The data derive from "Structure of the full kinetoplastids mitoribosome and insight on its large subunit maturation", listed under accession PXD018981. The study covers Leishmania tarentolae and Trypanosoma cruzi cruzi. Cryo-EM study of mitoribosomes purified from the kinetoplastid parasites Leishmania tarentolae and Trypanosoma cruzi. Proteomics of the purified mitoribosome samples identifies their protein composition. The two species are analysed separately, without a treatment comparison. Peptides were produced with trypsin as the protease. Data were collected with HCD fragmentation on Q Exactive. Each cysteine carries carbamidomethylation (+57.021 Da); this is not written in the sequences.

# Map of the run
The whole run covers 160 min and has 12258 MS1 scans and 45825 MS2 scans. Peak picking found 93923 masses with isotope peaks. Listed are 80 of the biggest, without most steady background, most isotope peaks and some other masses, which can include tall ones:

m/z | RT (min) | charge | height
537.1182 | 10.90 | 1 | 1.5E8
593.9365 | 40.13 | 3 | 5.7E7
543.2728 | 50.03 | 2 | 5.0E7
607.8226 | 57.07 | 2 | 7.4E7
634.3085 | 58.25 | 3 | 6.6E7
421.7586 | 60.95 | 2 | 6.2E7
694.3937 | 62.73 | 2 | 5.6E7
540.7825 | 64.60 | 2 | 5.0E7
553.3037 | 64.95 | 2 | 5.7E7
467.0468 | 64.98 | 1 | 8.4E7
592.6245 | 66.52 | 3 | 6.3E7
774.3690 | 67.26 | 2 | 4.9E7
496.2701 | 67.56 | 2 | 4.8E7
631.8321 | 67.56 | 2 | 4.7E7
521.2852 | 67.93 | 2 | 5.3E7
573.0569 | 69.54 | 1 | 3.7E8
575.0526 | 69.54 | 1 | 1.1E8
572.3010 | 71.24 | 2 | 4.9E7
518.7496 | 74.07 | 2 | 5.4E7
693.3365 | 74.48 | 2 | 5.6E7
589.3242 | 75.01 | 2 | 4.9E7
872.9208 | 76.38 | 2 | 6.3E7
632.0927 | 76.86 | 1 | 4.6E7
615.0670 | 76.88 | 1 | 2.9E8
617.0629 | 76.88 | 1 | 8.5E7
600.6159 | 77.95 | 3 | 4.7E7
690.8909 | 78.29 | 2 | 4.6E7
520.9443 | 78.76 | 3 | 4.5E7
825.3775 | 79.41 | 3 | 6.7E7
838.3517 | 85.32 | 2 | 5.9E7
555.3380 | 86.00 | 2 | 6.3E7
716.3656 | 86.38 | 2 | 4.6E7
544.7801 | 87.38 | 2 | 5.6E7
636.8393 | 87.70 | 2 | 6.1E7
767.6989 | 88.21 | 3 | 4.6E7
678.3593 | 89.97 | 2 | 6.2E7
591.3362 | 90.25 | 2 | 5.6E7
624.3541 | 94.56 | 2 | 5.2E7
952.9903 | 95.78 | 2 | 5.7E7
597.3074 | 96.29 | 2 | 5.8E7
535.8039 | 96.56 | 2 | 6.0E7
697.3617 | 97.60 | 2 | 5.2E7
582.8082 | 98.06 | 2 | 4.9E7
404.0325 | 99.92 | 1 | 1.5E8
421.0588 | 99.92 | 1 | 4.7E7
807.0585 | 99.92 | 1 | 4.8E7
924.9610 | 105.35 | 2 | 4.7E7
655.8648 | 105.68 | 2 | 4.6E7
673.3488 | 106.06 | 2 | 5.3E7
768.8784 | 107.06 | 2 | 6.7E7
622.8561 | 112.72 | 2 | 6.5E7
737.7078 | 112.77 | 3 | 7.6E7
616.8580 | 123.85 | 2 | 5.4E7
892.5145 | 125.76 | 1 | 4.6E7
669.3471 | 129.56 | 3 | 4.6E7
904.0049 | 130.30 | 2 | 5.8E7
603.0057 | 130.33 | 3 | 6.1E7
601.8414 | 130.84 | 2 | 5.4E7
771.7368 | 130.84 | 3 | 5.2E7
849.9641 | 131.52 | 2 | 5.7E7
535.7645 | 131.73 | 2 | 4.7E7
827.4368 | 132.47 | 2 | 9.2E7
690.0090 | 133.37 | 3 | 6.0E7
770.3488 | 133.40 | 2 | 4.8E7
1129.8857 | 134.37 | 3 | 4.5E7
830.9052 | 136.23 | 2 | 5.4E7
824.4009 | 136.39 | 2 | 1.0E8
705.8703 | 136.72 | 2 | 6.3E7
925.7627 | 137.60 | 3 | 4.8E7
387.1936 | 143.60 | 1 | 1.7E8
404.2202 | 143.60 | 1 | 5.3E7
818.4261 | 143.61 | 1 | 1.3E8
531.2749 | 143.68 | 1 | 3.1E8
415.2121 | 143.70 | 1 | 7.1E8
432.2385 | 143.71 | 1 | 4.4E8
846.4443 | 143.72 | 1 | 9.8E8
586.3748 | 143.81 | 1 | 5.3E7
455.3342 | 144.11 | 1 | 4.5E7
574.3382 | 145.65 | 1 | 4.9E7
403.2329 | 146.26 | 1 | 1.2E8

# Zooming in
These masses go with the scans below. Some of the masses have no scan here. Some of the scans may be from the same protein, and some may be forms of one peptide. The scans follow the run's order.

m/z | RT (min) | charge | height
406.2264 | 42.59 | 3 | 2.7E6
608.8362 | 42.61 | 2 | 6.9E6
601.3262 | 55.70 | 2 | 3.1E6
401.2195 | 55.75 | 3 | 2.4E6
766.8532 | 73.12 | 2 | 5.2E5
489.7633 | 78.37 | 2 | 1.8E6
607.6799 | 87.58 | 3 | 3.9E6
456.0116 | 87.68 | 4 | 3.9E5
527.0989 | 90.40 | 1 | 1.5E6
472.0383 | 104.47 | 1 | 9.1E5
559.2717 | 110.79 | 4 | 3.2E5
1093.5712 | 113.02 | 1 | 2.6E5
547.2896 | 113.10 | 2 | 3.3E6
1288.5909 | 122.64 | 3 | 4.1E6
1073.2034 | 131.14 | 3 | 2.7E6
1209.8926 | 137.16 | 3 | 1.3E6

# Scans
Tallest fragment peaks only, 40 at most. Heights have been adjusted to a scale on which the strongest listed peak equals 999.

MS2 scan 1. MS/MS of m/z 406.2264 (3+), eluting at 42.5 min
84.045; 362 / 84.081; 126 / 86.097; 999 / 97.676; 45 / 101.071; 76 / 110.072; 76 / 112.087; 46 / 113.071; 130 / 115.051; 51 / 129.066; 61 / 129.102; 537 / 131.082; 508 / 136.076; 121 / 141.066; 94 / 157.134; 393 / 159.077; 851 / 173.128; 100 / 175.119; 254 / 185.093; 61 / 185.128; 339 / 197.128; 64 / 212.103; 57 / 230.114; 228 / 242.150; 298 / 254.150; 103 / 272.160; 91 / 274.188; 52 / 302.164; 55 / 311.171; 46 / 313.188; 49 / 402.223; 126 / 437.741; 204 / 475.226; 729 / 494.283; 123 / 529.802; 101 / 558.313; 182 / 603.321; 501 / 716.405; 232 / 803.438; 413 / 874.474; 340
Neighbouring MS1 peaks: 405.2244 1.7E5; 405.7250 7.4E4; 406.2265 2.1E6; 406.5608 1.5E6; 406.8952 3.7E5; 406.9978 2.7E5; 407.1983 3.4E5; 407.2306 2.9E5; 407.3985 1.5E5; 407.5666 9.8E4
Peak identities: 175.119 y1 +R, 475.226 y4 +GNE, 603.321 y5 +K, 302.164 y5 2+, 716.405 y6 +L, 803.438 y7 +S, 402.223 y7 2+, 874.474 y8 +A, 437.741 y8 2+, 494.283 y9 2+ +L, 529.802 y10 2+ +A, 558.313 y11 2+ +G, 159.077 b2 +TG, 230.114 b3 +A, 141.066 b2-H2O, 212.103 b3-H2O, 131.082 a2, 101.071 GA-CO internal, 129.066 GA internal, 157.134 AL-CO internal, 185.128 AL internal, 242.150 GAL internal, 254.150 LAS-H2O internal, 272.160 LAS internal, 313.188 GALA internal, 84.045 imm. E-H2O, 84.081 imm. K-NH3, 86.097 imm. L/I, 112.087 imm. R-NH3
Best hit: TGALASLKGNER
Posterior probability: 0.99
Protein: tRNA/rRNA methyltransferase SpoU type domain-containing protein (LtaPh_2418100, A0A640KIY7)

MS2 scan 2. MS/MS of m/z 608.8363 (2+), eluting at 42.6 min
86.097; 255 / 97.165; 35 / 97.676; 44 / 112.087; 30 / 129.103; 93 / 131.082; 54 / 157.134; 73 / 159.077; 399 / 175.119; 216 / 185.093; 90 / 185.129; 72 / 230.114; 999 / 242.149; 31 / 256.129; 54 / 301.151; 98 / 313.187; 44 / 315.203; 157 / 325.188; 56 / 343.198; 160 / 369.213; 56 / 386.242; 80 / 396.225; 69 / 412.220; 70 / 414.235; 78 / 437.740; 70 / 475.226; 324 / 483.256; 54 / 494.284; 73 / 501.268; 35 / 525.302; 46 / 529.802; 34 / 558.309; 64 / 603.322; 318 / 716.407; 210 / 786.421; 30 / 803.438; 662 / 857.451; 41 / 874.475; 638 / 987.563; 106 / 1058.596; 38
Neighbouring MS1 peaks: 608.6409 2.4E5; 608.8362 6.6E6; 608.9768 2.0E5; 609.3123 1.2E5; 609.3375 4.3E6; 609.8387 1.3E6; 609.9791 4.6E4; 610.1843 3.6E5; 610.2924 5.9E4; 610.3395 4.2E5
The same neutral mass as scan 1, at another charge and at about the same time. Recurring here: scan 1's y5, y6, y7, y8, y8 2+, y9 2+, y10 2+ and y11 2+.
Peak identities: 175.119 y1 +R, 475.226 y4 +GNE, 603.322 y5 +K, 716.407 y6 +L, 803.438 y7 +S, 874.475 y8 +A, 437.740 y8 2+, 987.563 y9 +L, 494.284 y9 2+, 1058.596 y10 +A, 529.802 y10 2+, 558.309 y11 2+ +G, 159.077 b2 +TG, 230.114 b3 +A, 343.198 b4 +L, 414.235 b5 +A, 501.268 b6 +S, 857.451 y8-NH3, 325.188 b4-H2O, 396.225 b5-H2O, 483.256 b6-H2O, 131.082 a2, 315.203 a4, 386.242 a5, 157.134 AL-CO internal, 185.129 AL internal, 242.149 GAL internal, 313.187 GALA internal, 86.097 imm. L/I, 112.087 imm. R-NH3
Best hit: TGALASLKGNER
Posterior probability: 0.99
Protein: tRNA/rRNA methyltransferase SpoU type domain-containing protein (LtaPh_2418100, A0A640KIY7)

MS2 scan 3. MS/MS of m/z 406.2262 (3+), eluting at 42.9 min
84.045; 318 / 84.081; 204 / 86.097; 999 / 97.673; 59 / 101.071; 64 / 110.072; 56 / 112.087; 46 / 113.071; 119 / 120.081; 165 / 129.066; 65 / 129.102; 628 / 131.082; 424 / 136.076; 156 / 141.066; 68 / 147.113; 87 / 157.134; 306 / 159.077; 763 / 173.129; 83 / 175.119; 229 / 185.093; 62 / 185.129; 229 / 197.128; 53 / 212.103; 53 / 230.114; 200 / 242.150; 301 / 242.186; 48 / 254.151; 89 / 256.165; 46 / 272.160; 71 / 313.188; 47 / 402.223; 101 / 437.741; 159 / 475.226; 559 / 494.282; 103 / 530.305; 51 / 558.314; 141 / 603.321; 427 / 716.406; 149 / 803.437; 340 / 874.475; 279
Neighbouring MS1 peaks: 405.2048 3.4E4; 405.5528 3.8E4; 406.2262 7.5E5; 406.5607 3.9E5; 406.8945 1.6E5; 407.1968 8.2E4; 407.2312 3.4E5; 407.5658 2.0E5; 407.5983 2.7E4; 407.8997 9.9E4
The same precursor as scan 1 and at about the same time. Recurring here: scan 1's y5, y6, y7, y7 2+, y8, y8 2+, y9 2+ and y11 2+.
Peak identities: 175.119 y1 +R, 475.226 y4 +GNE, 603.321 y5 +K, 716.406 y6 +L, 803.437 y7 +S, 402.223 y7 2+, 874.475 y8 +A, 437.741 y8 2+, 494.282 y9 2+ +L, 558.314 y11 2+ +GA, 159.077 b2 +TG, 230.114 b3 +A, 141.066 b2-H2O, 212.103 b3-H2O, 131.082 a2, 101.071 GA-CO internal, 129.066 GA internal, 157.134 AL-CO internal, 185.129 AL internal, 242.150 GAL internal, 242.186 LK internal, 254.151 LAS-H2O internal, 256.165 ALA internal, 272.160 LAS internal, 313.188 GALA internal, 84.045 imm. E-H2O, 84.081 imm. K-NH3, 86.097 imm. L/I, 112.087 imm. R-NH3
Best hit: TGALASLKGNER
Posterior probability: 0.99
Protein: tRNA/rRNA methyltransferase SpoU type domain-containing protein (LtaPh_2418100, A0A640KIY7)

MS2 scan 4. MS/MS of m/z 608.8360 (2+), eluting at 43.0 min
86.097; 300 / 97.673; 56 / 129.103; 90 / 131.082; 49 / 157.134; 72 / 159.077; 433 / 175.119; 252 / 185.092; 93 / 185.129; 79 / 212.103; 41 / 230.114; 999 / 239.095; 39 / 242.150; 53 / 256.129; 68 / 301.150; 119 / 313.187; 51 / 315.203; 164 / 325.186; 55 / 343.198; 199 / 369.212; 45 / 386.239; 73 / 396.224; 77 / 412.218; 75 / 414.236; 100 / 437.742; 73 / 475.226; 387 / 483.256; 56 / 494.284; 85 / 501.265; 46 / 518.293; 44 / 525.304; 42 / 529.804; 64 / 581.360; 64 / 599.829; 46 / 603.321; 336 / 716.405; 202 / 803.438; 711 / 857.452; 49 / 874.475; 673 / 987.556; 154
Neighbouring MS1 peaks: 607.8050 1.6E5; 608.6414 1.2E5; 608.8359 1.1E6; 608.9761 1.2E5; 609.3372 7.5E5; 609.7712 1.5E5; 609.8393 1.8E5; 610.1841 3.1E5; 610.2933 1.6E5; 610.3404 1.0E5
The same neutral mass as scan 1, in a different charge state and at about the same time. Shared peaks include scan 1's y4, y5, y6, y7, y8, y8 2+, y9 2+ and y10 2+.
Peak identities: 175.119 y1 +R, 475.226 y4 +GNE, 603.321 y5 +K, 716.405 y6 +L, 803.438 y7 +S, 874.475 y8 +A, 437.742 y8 2+, 987.556 y9 +L, 494.284 y9 2+, 529.804 y10 2+ +A, 159.077 b2 +TG, 230.114 b3 +A, 343.198 b4 +L, 414.236 b5 +A, 501.265 b6 +S, 857.452 y8-NH3, 212.103 b3-H2O, 325.186 b4-H2O, 396.224 b5-H2O, 483.256 b6-H2O, 131.082 a2, 315.203 a4, 386.239 a5, 599.829 parent-H2O 2+, 157.134 AL-CO internal, 185.129 AL internal, 242.150 GAL internal, 313.187 GALA internal, 86.097 imm. L/I
Best hit: TGALASLKGNER
Posterior probability: 0.99
Protein: tRNA/rRNA methyltransferase SpoU type domain-containing protein (LtaPh_2418100, A0A640KIY7)

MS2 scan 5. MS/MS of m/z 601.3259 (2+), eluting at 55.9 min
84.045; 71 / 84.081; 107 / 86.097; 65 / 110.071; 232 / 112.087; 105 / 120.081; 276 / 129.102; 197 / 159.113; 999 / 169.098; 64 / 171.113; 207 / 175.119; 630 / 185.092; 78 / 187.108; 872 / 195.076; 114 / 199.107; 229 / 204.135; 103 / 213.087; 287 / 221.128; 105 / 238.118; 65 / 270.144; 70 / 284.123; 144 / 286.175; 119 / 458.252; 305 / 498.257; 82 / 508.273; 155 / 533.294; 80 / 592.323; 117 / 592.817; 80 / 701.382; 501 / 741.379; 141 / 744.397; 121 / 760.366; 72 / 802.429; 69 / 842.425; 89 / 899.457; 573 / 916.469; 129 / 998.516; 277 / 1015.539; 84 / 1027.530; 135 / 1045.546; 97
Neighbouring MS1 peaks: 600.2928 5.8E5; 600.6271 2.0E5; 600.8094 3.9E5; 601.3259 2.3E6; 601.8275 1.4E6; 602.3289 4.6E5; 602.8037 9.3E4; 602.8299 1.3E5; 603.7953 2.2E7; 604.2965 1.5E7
Peak identities: 175.119 y1 +R, 458.252 y3 +PW, 701.382 y5 +SR, 916.469 y8 +GTG, 1015.539 y9 +V, 508.273 y9 2+, 187.108 b2 +SV, 286.175 b3 +V, 744.397 b8, 1027.530 b10 +PW, 741.379 y6-NH3, 842.425 y7-NH3, 998.516 y9-NH3, 169.098 b2-H2O, 159.113 a2, 592.323 parent-H2O 2+, 112.087 imm. R-NH3
Best hit: SVVGTGSRPWR
Posterior probability: 0.99
Protein: tRNA/rRNA methyltransferase SpoU type domain-containing protein (LtaPh_2418100, A0A640KIY7)

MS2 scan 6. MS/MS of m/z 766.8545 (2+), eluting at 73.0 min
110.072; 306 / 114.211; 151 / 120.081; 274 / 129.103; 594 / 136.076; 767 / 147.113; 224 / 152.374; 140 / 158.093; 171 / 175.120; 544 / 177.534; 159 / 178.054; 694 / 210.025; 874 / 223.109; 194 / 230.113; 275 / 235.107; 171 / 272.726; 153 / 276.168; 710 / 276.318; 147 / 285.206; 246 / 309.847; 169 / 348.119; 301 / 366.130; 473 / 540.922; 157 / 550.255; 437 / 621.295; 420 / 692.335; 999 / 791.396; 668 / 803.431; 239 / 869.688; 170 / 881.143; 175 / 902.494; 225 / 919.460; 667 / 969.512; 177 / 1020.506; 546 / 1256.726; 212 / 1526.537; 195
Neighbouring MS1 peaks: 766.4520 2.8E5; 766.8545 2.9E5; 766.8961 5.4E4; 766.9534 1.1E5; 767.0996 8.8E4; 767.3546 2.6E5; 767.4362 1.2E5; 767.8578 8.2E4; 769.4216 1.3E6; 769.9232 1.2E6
Peak identities: 175.120 y1 +R, 550.255 y5, 621.295 y6 +A, 692.335 y7 +A, 791.396 y8 +V, 919.460 y9 +Q, 1020.506 y10 +T, 366.130 b3 +YSD, 158.093 y1-NH3, 348.119 b3-H2O, 223.109 a2, 230.113 TQ internal, 120.081 imm. F, 136.076 imm. Y
Best hit: YSDFTQVAASSSNR
Posterior probability: 0.99
Protein: Uncharacterized protein (LtaPh_1700100, A0A640KEL2)

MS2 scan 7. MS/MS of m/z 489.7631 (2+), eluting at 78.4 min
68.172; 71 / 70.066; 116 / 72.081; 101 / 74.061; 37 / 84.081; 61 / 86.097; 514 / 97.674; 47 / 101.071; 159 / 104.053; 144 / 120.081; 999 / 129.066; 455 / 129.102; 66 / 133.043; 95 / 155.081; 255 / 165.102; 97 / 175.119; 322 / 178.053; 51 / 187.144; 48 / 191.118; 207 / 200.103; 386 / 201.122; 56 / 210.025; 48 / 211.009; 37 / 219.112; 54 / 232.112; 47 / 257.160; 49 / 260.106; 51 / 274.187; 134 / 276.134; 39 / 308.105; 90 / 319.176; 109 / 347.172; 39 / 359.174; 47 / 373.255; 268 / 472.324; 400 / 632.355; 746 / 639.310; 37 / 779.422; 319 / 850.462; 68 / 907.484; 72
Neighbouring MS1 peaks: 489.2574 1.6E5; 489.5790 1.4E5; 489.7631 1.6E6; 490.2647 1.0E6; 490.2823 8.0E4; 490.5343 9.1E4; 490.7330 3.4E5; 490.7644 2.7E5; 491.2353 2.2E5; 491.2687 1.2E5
Peak identities: 175.119 y1 +R, 274.187 y2 +V, 373.255 y3 +V, 472.324 y4 +V, 632.355 y5 +C, 779.422 y6 +F, 850.462 y7 +A, 907.484 y8 +G, 129.066 b2 +AG, 200.103 b3 +A, 347.172 b4 +F, 257.160 y2-NH3, 101.071 a2, 319.176 a4, 191.118 AF-CO internal, 219.112 AF internal, 232.112 CV-CO internal, 260.106 CV internal, 276.134 GAF internal, 308.105 FC internal, 359.174 CVV internal, 72.081 imm. V, 120.081 imm. F, 133.043 imm. C(cam)
Best hit: AGAFCVVVR
Posterior probability: 0.99
Protein: SET domain-containing protein (LtaPh_2200400, A0A640KHD7)

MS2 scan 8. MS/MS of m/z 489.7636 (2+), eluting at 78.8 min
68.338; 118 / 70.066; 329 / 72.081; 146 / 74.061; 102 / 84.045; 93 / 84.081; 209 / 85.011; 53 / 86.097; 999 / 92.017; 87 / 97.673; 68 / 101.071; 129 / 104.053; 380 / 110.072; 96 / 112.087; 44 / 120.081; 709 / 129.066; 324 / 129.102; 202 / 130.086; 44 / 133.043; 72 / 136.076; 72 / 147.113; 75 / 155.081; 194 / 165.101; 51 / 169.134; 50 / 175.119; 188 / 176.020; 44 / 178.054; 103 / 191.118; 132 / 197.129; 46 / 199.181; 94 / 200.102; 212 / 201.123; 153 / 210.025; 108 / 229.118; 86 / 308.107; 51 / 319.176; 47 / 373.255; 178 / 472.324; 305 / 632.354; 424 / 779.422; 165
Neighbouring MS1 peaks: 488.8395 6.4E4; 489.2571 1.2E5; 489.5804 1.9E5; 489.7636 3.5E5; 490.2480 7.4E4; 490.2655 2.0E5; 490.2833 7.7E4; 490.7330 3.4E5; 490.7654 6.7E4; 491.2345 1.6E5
Same precursor as scan 7 and at about the same time. Shared peaks include scan 7's b2, b3, y1, y3, y4, y5 and y6.
Peak identities: 175.119 y1 +R, 373.255 y3 +VV, 472.324 y4 +V, 632.354 y5 +C, 779.422 y6 +F, 129.066 b2 +AG, 200.102 b3 +A, 101.071 a2, 72.081 imm. V, 112.087 imm. R-NH3, 120.081 imm. F, 133.043 imm. C(cam)
Best hit: AGAFCVVVR
Posterior probability: 0.99
Protein: SET domain-containing protein (LtaPh_2200400, A0A640KHD7)

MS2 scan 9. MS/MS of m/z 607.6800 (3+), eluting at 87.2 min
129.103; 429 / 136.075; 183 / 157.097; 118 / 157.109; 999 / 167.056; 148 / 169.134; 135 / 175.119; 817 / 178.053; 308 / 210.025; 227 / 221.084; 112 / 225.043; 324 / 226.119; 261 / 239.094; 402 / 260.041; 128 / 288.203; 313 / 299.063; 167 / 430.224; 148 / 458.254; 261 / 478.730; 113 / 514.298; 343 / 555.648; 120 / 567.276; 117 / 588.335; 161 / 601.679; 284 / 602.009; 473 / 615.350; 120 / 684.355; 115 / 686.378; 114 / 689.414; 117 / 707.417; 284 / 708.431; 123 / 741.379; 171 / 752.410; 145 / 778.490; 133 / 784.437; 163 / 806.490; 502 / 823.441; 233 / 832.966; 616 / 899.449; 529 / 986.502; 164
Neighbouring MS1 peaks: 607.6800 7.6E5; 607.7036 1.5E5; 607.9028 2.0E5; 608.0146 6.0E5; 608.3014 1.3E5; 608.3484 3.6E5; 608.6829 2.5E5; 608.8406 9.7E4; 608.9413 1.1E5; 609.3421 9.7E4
Compared with scan 5, the neutral mass is about 619.38 Da heavier. Shared peaks include that scan's y1 and y3. Shifted by that mass: that scan's b2 to 806.490 (b8 here).
Peak identities: 175.119 y1 +R, 458.254 y3 +PW, 686.378 y13 2+, 784.437 y15 2+ +PV, 832.966 y16 2+ +P, 555.648 y16 3+, 707.417 b7, 806.490 b8 +V, 157.109 y1-H2O, 684.355 y5-NH3, 741.379 y6-NH3, 899.449 y8-NH3, 689.414 b7-H2O, 778.490 a8, 601.679 parent-H2O 3+, 602.009 parent-NH3 3+, 129.103 VG-CO internal, 157.097 VG internal
Best hit: RPPVLGSVVGTGSRPWR
Posterior probability: 0.99
Protein: tRNA/rRNA methyltransferase SpoU type domain-containing protein (LtaPh_2418100, A0A640KIY7)

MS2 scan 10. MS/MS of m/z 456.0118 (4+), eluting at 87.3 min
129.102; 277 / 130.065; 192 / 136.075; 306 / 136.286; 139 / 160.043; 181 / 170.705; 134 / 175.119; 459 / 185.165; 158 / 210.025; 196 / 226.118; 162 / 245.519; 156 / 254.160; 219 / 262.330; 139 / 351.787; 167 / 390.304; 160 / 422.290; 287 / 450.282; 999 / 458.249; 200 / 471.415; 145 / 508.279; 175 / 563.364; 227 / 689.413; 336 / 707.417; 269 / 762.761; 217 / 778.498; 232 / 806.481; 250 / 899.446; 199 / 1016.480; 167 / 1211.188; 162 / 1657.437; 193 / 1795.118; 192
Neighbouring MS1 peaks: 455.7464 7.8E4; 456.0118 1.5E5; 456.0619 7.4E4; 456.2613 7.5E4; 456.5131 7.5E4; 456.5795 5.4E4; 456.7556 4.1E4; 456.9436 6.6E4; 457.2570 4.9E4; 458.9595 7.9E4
The same neutral mass as scan 9, at another charge and at about the same time. Recurring here: scan 9's b7, b8, y1 and y3.
Peak identities: 175.119 y1 +R, 458.249 y3 +PW, 254.160 b2 +RP, 450.282 b4 +PV, 563.364 b5 +L, 707.417 b7 +GS, 806.481 b8 +V, 899.446 y8-NH3, 689.413 b7-H2O
Best hit: RPPVLGSVVGTGSRPWR
Posterior probability: 0.90
Protein: tRNA/rRNA methyltransferase SpoU type domain-containing protein (LtaPh_2418100, A0A640KIY7)

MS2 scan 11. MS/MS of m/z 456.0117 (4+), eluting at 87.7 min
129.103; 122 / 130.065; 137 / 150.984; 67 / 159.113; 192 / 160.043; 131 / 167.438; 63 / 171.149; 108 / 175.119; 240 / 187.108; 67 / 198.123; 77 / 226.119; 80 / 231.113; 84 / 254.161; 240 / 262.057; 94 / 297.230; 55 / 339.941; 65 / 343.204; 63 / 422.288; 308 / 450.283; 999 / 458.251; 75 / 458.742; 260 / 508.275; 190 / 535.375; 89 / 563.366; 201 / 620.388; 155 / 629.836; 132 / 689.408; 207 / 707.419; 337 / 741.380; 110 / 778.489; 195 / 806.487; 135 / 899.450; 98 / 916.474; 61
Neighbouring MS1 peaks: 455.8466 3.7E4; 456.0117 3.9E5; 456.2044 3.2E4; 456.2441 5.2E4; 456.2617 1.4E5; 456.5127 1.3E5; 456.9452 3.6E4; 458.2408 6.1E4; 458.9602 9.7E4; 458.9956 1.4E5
Same precursor as scan 10 and at about the same time. The peaks in common include scan 10's b2, b4, b5, b7, b8, y1 and y3.
Peak identities: 175.119 y1 +R, 458.251 y3 +PW, 916.474 y8, 458.742 y8 2+, 508.275 y9 2+ +V, 629.836 y12 2+ +GSV, 254.161 b2 +RP, 450.283 b4 +PV, 563.366 b5 +L, 620.388 b6 +G, 707.419 b7 +S, 806.487 b8 +V, 741.380 y6-NH3, 899.450 y8-NH3, 689.408 b7-H2O, 422.288 a4, 535.375 a5, 778.489 a8, 159.113 SV-CO internal, 187.108 SV internal
Best hit: RPPVLGSVVGTGSRPWR
Posterior probability: 0.99
Protein: tRNA/rRNA methyltransferase SpoU type domain-containing protein (LtaPh_2418100, A0A640KIY7)

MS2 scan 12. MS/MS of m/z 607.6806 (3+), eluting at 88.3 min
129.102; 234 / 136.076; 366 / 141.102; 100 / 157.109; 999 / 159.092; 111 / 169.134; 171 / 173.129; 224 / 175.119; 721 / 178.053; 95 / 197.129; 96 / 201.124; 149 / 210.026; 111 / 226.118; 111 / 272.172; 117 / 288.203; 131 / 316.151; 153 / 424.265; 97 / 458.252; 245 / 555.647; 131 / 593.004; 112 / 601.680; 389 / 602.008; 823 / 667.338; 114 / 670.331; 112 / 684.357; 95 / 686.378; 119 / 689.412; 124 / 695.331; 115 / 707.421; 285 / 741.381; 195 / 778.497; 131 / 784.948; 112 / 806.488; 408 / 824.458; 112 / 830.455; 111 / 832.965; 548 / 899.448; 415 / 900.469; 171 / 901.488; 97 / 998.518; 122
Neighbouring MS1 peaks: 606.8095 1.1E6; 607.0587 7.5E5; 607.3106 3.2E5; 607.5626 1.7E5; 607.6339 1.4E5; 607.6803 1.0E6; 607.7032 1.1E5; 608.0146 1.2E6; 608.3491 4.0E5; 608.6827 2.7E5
Same precursor as scan 9. Recurring here: that scan's b7, b8, y1, y3, y13 2+, y16 2+ and y16 3+.
Peak identities: 175.119 y1 +R, 458.252 y3 +PW, 686.378 y13 2+, 832.965 y16 2+ +PPV, 555.647 y16 3+, 707.421 b7, 806.488 b8 +V, 157.109 y1-H2O, 684.357 y5-NH3, 741.381 y6-NH3, 899.448 y8-NH3, 998.518 y9-NH3, 824.458 y16-NH3 2+, 689.412 b7-H2O, 778.497 a8, 601.680 parent-H2O 3+, 602.008 parent-NH3 3+, 169.134 PV-CO internal, 197.129 PV internal, 159.092 imm. W
Best hit: RPPVLGSVVGTGSRPWR
Posterior probability: 0.90
Protein: tRNA/rRNA methyltransferase SpoU type domain-containing protein (LtaPh_2418100, A0A640KIY7)

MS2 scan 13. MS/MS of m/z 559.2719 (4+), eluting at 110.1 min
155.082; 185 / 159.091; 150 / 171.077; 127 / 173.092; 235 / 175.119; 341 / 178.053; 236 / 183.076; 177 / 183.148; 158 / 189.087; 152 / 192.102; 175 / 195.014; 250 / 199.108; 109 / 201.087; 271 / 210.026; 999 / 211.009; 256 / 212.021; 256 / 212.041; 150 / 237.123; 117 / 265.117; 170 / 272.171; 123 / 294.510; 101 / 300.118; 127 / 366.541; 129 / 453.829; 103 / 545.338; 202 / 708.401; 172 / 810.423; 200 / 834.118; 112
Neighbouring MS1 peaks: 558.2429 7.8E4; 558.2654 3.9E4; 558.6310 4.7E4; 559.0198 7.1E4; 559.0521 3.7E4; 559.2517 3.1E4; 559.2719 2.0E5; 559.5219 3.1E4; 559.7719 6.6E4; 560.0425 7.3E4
Peak identities: none
Best hit: not identified

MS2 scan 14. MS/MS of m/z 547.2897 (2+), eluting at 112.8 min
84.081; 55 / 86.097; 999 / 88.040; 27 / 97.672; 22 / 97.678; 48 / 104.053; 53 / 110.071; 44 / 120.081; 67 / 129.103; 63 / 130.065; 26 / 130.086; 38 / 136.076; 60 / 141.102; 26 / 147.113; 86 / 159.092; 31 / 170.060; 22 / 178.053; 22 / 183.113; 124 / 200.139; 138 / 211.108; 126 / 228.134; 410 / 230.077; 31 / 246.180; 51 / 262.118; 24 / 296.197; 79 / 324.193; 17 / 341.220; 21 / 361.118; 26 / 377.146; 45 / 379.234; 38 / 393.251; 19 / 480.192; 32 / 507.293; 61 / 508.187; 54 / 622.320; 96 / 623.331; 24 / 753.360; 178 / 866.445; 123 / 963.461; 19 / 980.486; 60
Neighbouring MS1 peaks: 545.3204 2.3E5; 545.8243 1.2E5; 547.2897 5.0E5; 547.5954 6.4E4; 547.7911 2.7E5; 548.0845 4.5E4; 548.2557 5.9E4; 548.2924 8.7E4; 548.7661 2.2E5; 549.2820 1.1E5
Peak identities: 147.113 y1 +K, 246.180 y2 +V, 393.251 y3 +F, 507.293 y4 +N, 622.320 y5 +D, 753.360 y6 +M, 866.445 y7 +I, 980.486 y8 +N, 228.134 b2 +LN, 341.220 b3 +I, 129.103 y1-H2O, 130.086 y1-NH3, 963.461 y8-NH3, 211.108 b2-NH3, 324.193 b3-NH3, 200.139 a2, 230.077 DN internal, 262.118 NF internal, 361.118 MDN internal, 377.146 DNF internal, 508.187 MDNF internal, 84.081 imm. K-NH3, 86.097 imm. L/I, 88.040 imm. D, 104.053 imm. M, 120.081 imm. F
Best hit: LNIMDNFVK
Posterior probability: 0.99
Protein: SET domain-containing protein (LtaPh_2200400, A0A640KHD7)

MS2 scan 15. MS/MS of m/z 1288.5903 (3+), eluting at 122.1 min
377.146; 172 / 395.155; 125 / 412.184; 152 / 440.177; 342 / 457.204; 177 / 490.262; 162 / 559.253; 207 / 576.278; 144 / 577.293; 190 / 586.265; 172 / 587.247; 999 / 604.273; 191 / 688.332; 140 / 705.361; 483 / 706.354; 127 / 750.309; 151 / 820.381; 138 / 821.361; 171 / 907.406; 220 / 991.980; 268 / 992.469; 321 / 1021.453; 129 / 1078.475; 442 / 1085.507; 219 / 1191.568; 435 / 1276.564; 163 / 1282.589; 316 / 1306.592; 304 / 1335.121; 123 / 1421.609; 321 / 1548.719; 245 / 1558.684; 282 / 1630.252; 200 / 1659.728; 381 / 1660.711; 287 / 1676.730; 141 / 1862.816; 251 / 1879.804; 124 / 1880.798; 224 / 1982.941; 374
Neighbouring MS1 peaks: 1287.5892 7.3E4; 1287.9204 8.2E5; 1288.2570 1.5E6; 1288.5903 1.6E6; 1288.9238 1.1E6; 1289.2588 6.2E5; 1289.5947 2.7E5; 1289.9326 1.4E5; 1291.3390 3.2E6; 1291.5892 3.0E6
Peak identities: none
Best hit: unknown

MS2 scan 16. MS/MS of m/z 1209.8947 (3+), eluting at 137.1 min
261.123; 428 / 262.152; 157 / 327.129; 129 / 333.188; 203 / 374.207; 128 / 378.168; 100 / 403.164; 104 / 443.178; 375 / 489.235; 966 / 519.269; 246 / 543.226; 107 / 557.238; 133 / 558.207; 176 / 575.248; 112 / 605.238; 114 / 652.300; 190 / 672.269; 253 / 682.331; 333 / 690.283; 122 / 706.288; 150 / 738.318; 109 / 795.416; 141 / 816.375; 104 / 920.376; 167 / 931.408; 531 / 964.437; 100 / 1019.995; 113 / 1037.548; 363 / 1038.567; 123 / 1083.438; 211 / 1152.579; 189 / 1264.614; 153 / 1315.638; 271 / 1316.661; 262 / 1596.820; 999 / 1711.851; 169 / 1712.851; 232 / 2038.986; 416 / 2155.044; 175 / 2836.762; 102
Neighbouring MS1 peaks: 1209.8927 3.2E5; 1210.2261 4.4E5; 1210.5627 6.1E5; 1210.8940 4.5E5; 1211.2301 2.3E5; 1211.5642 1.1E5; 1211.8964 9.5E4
Peak identities: 262.152 y2 +SR, 333.188 y3 +A, 519.269 y4 +W, 682.331 y5 +Y, 795.416 y6 +L, 1037.548 y8 +NK, 1152.579 y9 +D, 1315.638 y10 +Y, 1596.820 y13 +PAL, 1711.851 y14 +D, 2038.986 y17 +PTE, 1019.995 y17 2+, 403.164 b4, 690.283 b7 +GTE, 543.226 b6-H2O, 672.269 b7-H2O, 920.376 b9-H2O, 1083.438 b10-H2O, 261.123 YP internal, 374.207 PYI internal, 378.168 TEF internal, 443.178 DPTE internal, 489.235 PYID internal, 1712.851 y14 M+1
Best hit: DVMGGTEFTYPYIDPTEDPALYDNKLYWASR
Posterior probability: 0.90
Protein: SET domain-containing protein (LtaPh_2200400, A0A640KHD7)

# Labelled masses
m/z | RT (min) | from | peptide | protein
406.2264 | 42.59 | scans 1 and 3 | TGALASLKGNER | tRNA/rRNA methyltransferase SpoU type domain-containing protein (A0A640KIY7)
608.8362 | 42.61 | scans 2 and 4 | TGALASLKGNER | tRNA/rRNA methyltransferase SpoU type domain-containing protein (A0A640KIY7)
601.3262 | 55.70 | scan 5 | SVVGTGSRPWR | tRNA/rRNA methyltransferase SpoU type domain-containing protein (A0A640KIY7)
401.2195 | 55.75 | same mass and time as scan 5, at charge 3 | SVVGTGSRPWR | tRNA/rRNA methyltransferase SpoU type domain-containing protein (A0A640KIY7)
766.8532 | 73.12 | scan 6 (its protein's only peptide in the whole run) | YSDFTQVAASSSNR | Uncharacterized protein (A0A640KEL2) (rests on one peptide)
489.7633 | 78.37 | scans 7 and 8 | AGAFCVVVR | SET domain-containing protein (A0A640KHD7)
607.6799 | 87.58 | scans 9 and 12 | RPPVLGSVVGTGSRPWR | tRNA/rRNA methyltransferase SpoU type domain-containing protein (A0A640KIY7)
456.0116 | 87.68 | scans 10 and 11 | RPPVLGSVVGTGSRPWR | tRNA/rRNA methyltransferase SpoU type domain-containing protein (A0A640KIY7)
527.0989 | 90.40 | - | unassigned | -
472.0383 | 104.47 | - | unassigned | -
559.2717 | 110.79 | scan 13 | unassigned | -
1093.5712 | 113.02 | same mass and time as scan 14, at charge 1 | LNIMDNFVK | SET domain-containing protein (A0A640KHD7)
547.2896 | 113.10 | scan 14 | LNIMDNFVK | SET domain-containing protein (A0A640KHD7)
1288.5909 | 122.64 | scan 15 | unassigned | -
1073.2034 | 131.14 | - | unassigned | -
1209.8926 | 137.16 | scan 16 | DVMGGTEFTYPYIDPTEDPALYDNKLYWASR | SET domain-containing protein (A0A640KHD7)

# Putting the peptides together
- Scans 1, 2, 3, 4, 5, 9, 10, 11 and 12: 3 peptides of tRNA/rRNA methyltransferase SpoU type domain-containing protein (LtaPh_2418100, A0A640KIY7). These scans cover residues 15-43 of its 514 residues.
- Scans 7, 8, 14 and 16: 3 peptides of SET domain-containing protein (LtaPh_2200400, A0A640KHD7). These scans cover residues 227-244 and 248-278 of its 287 residues.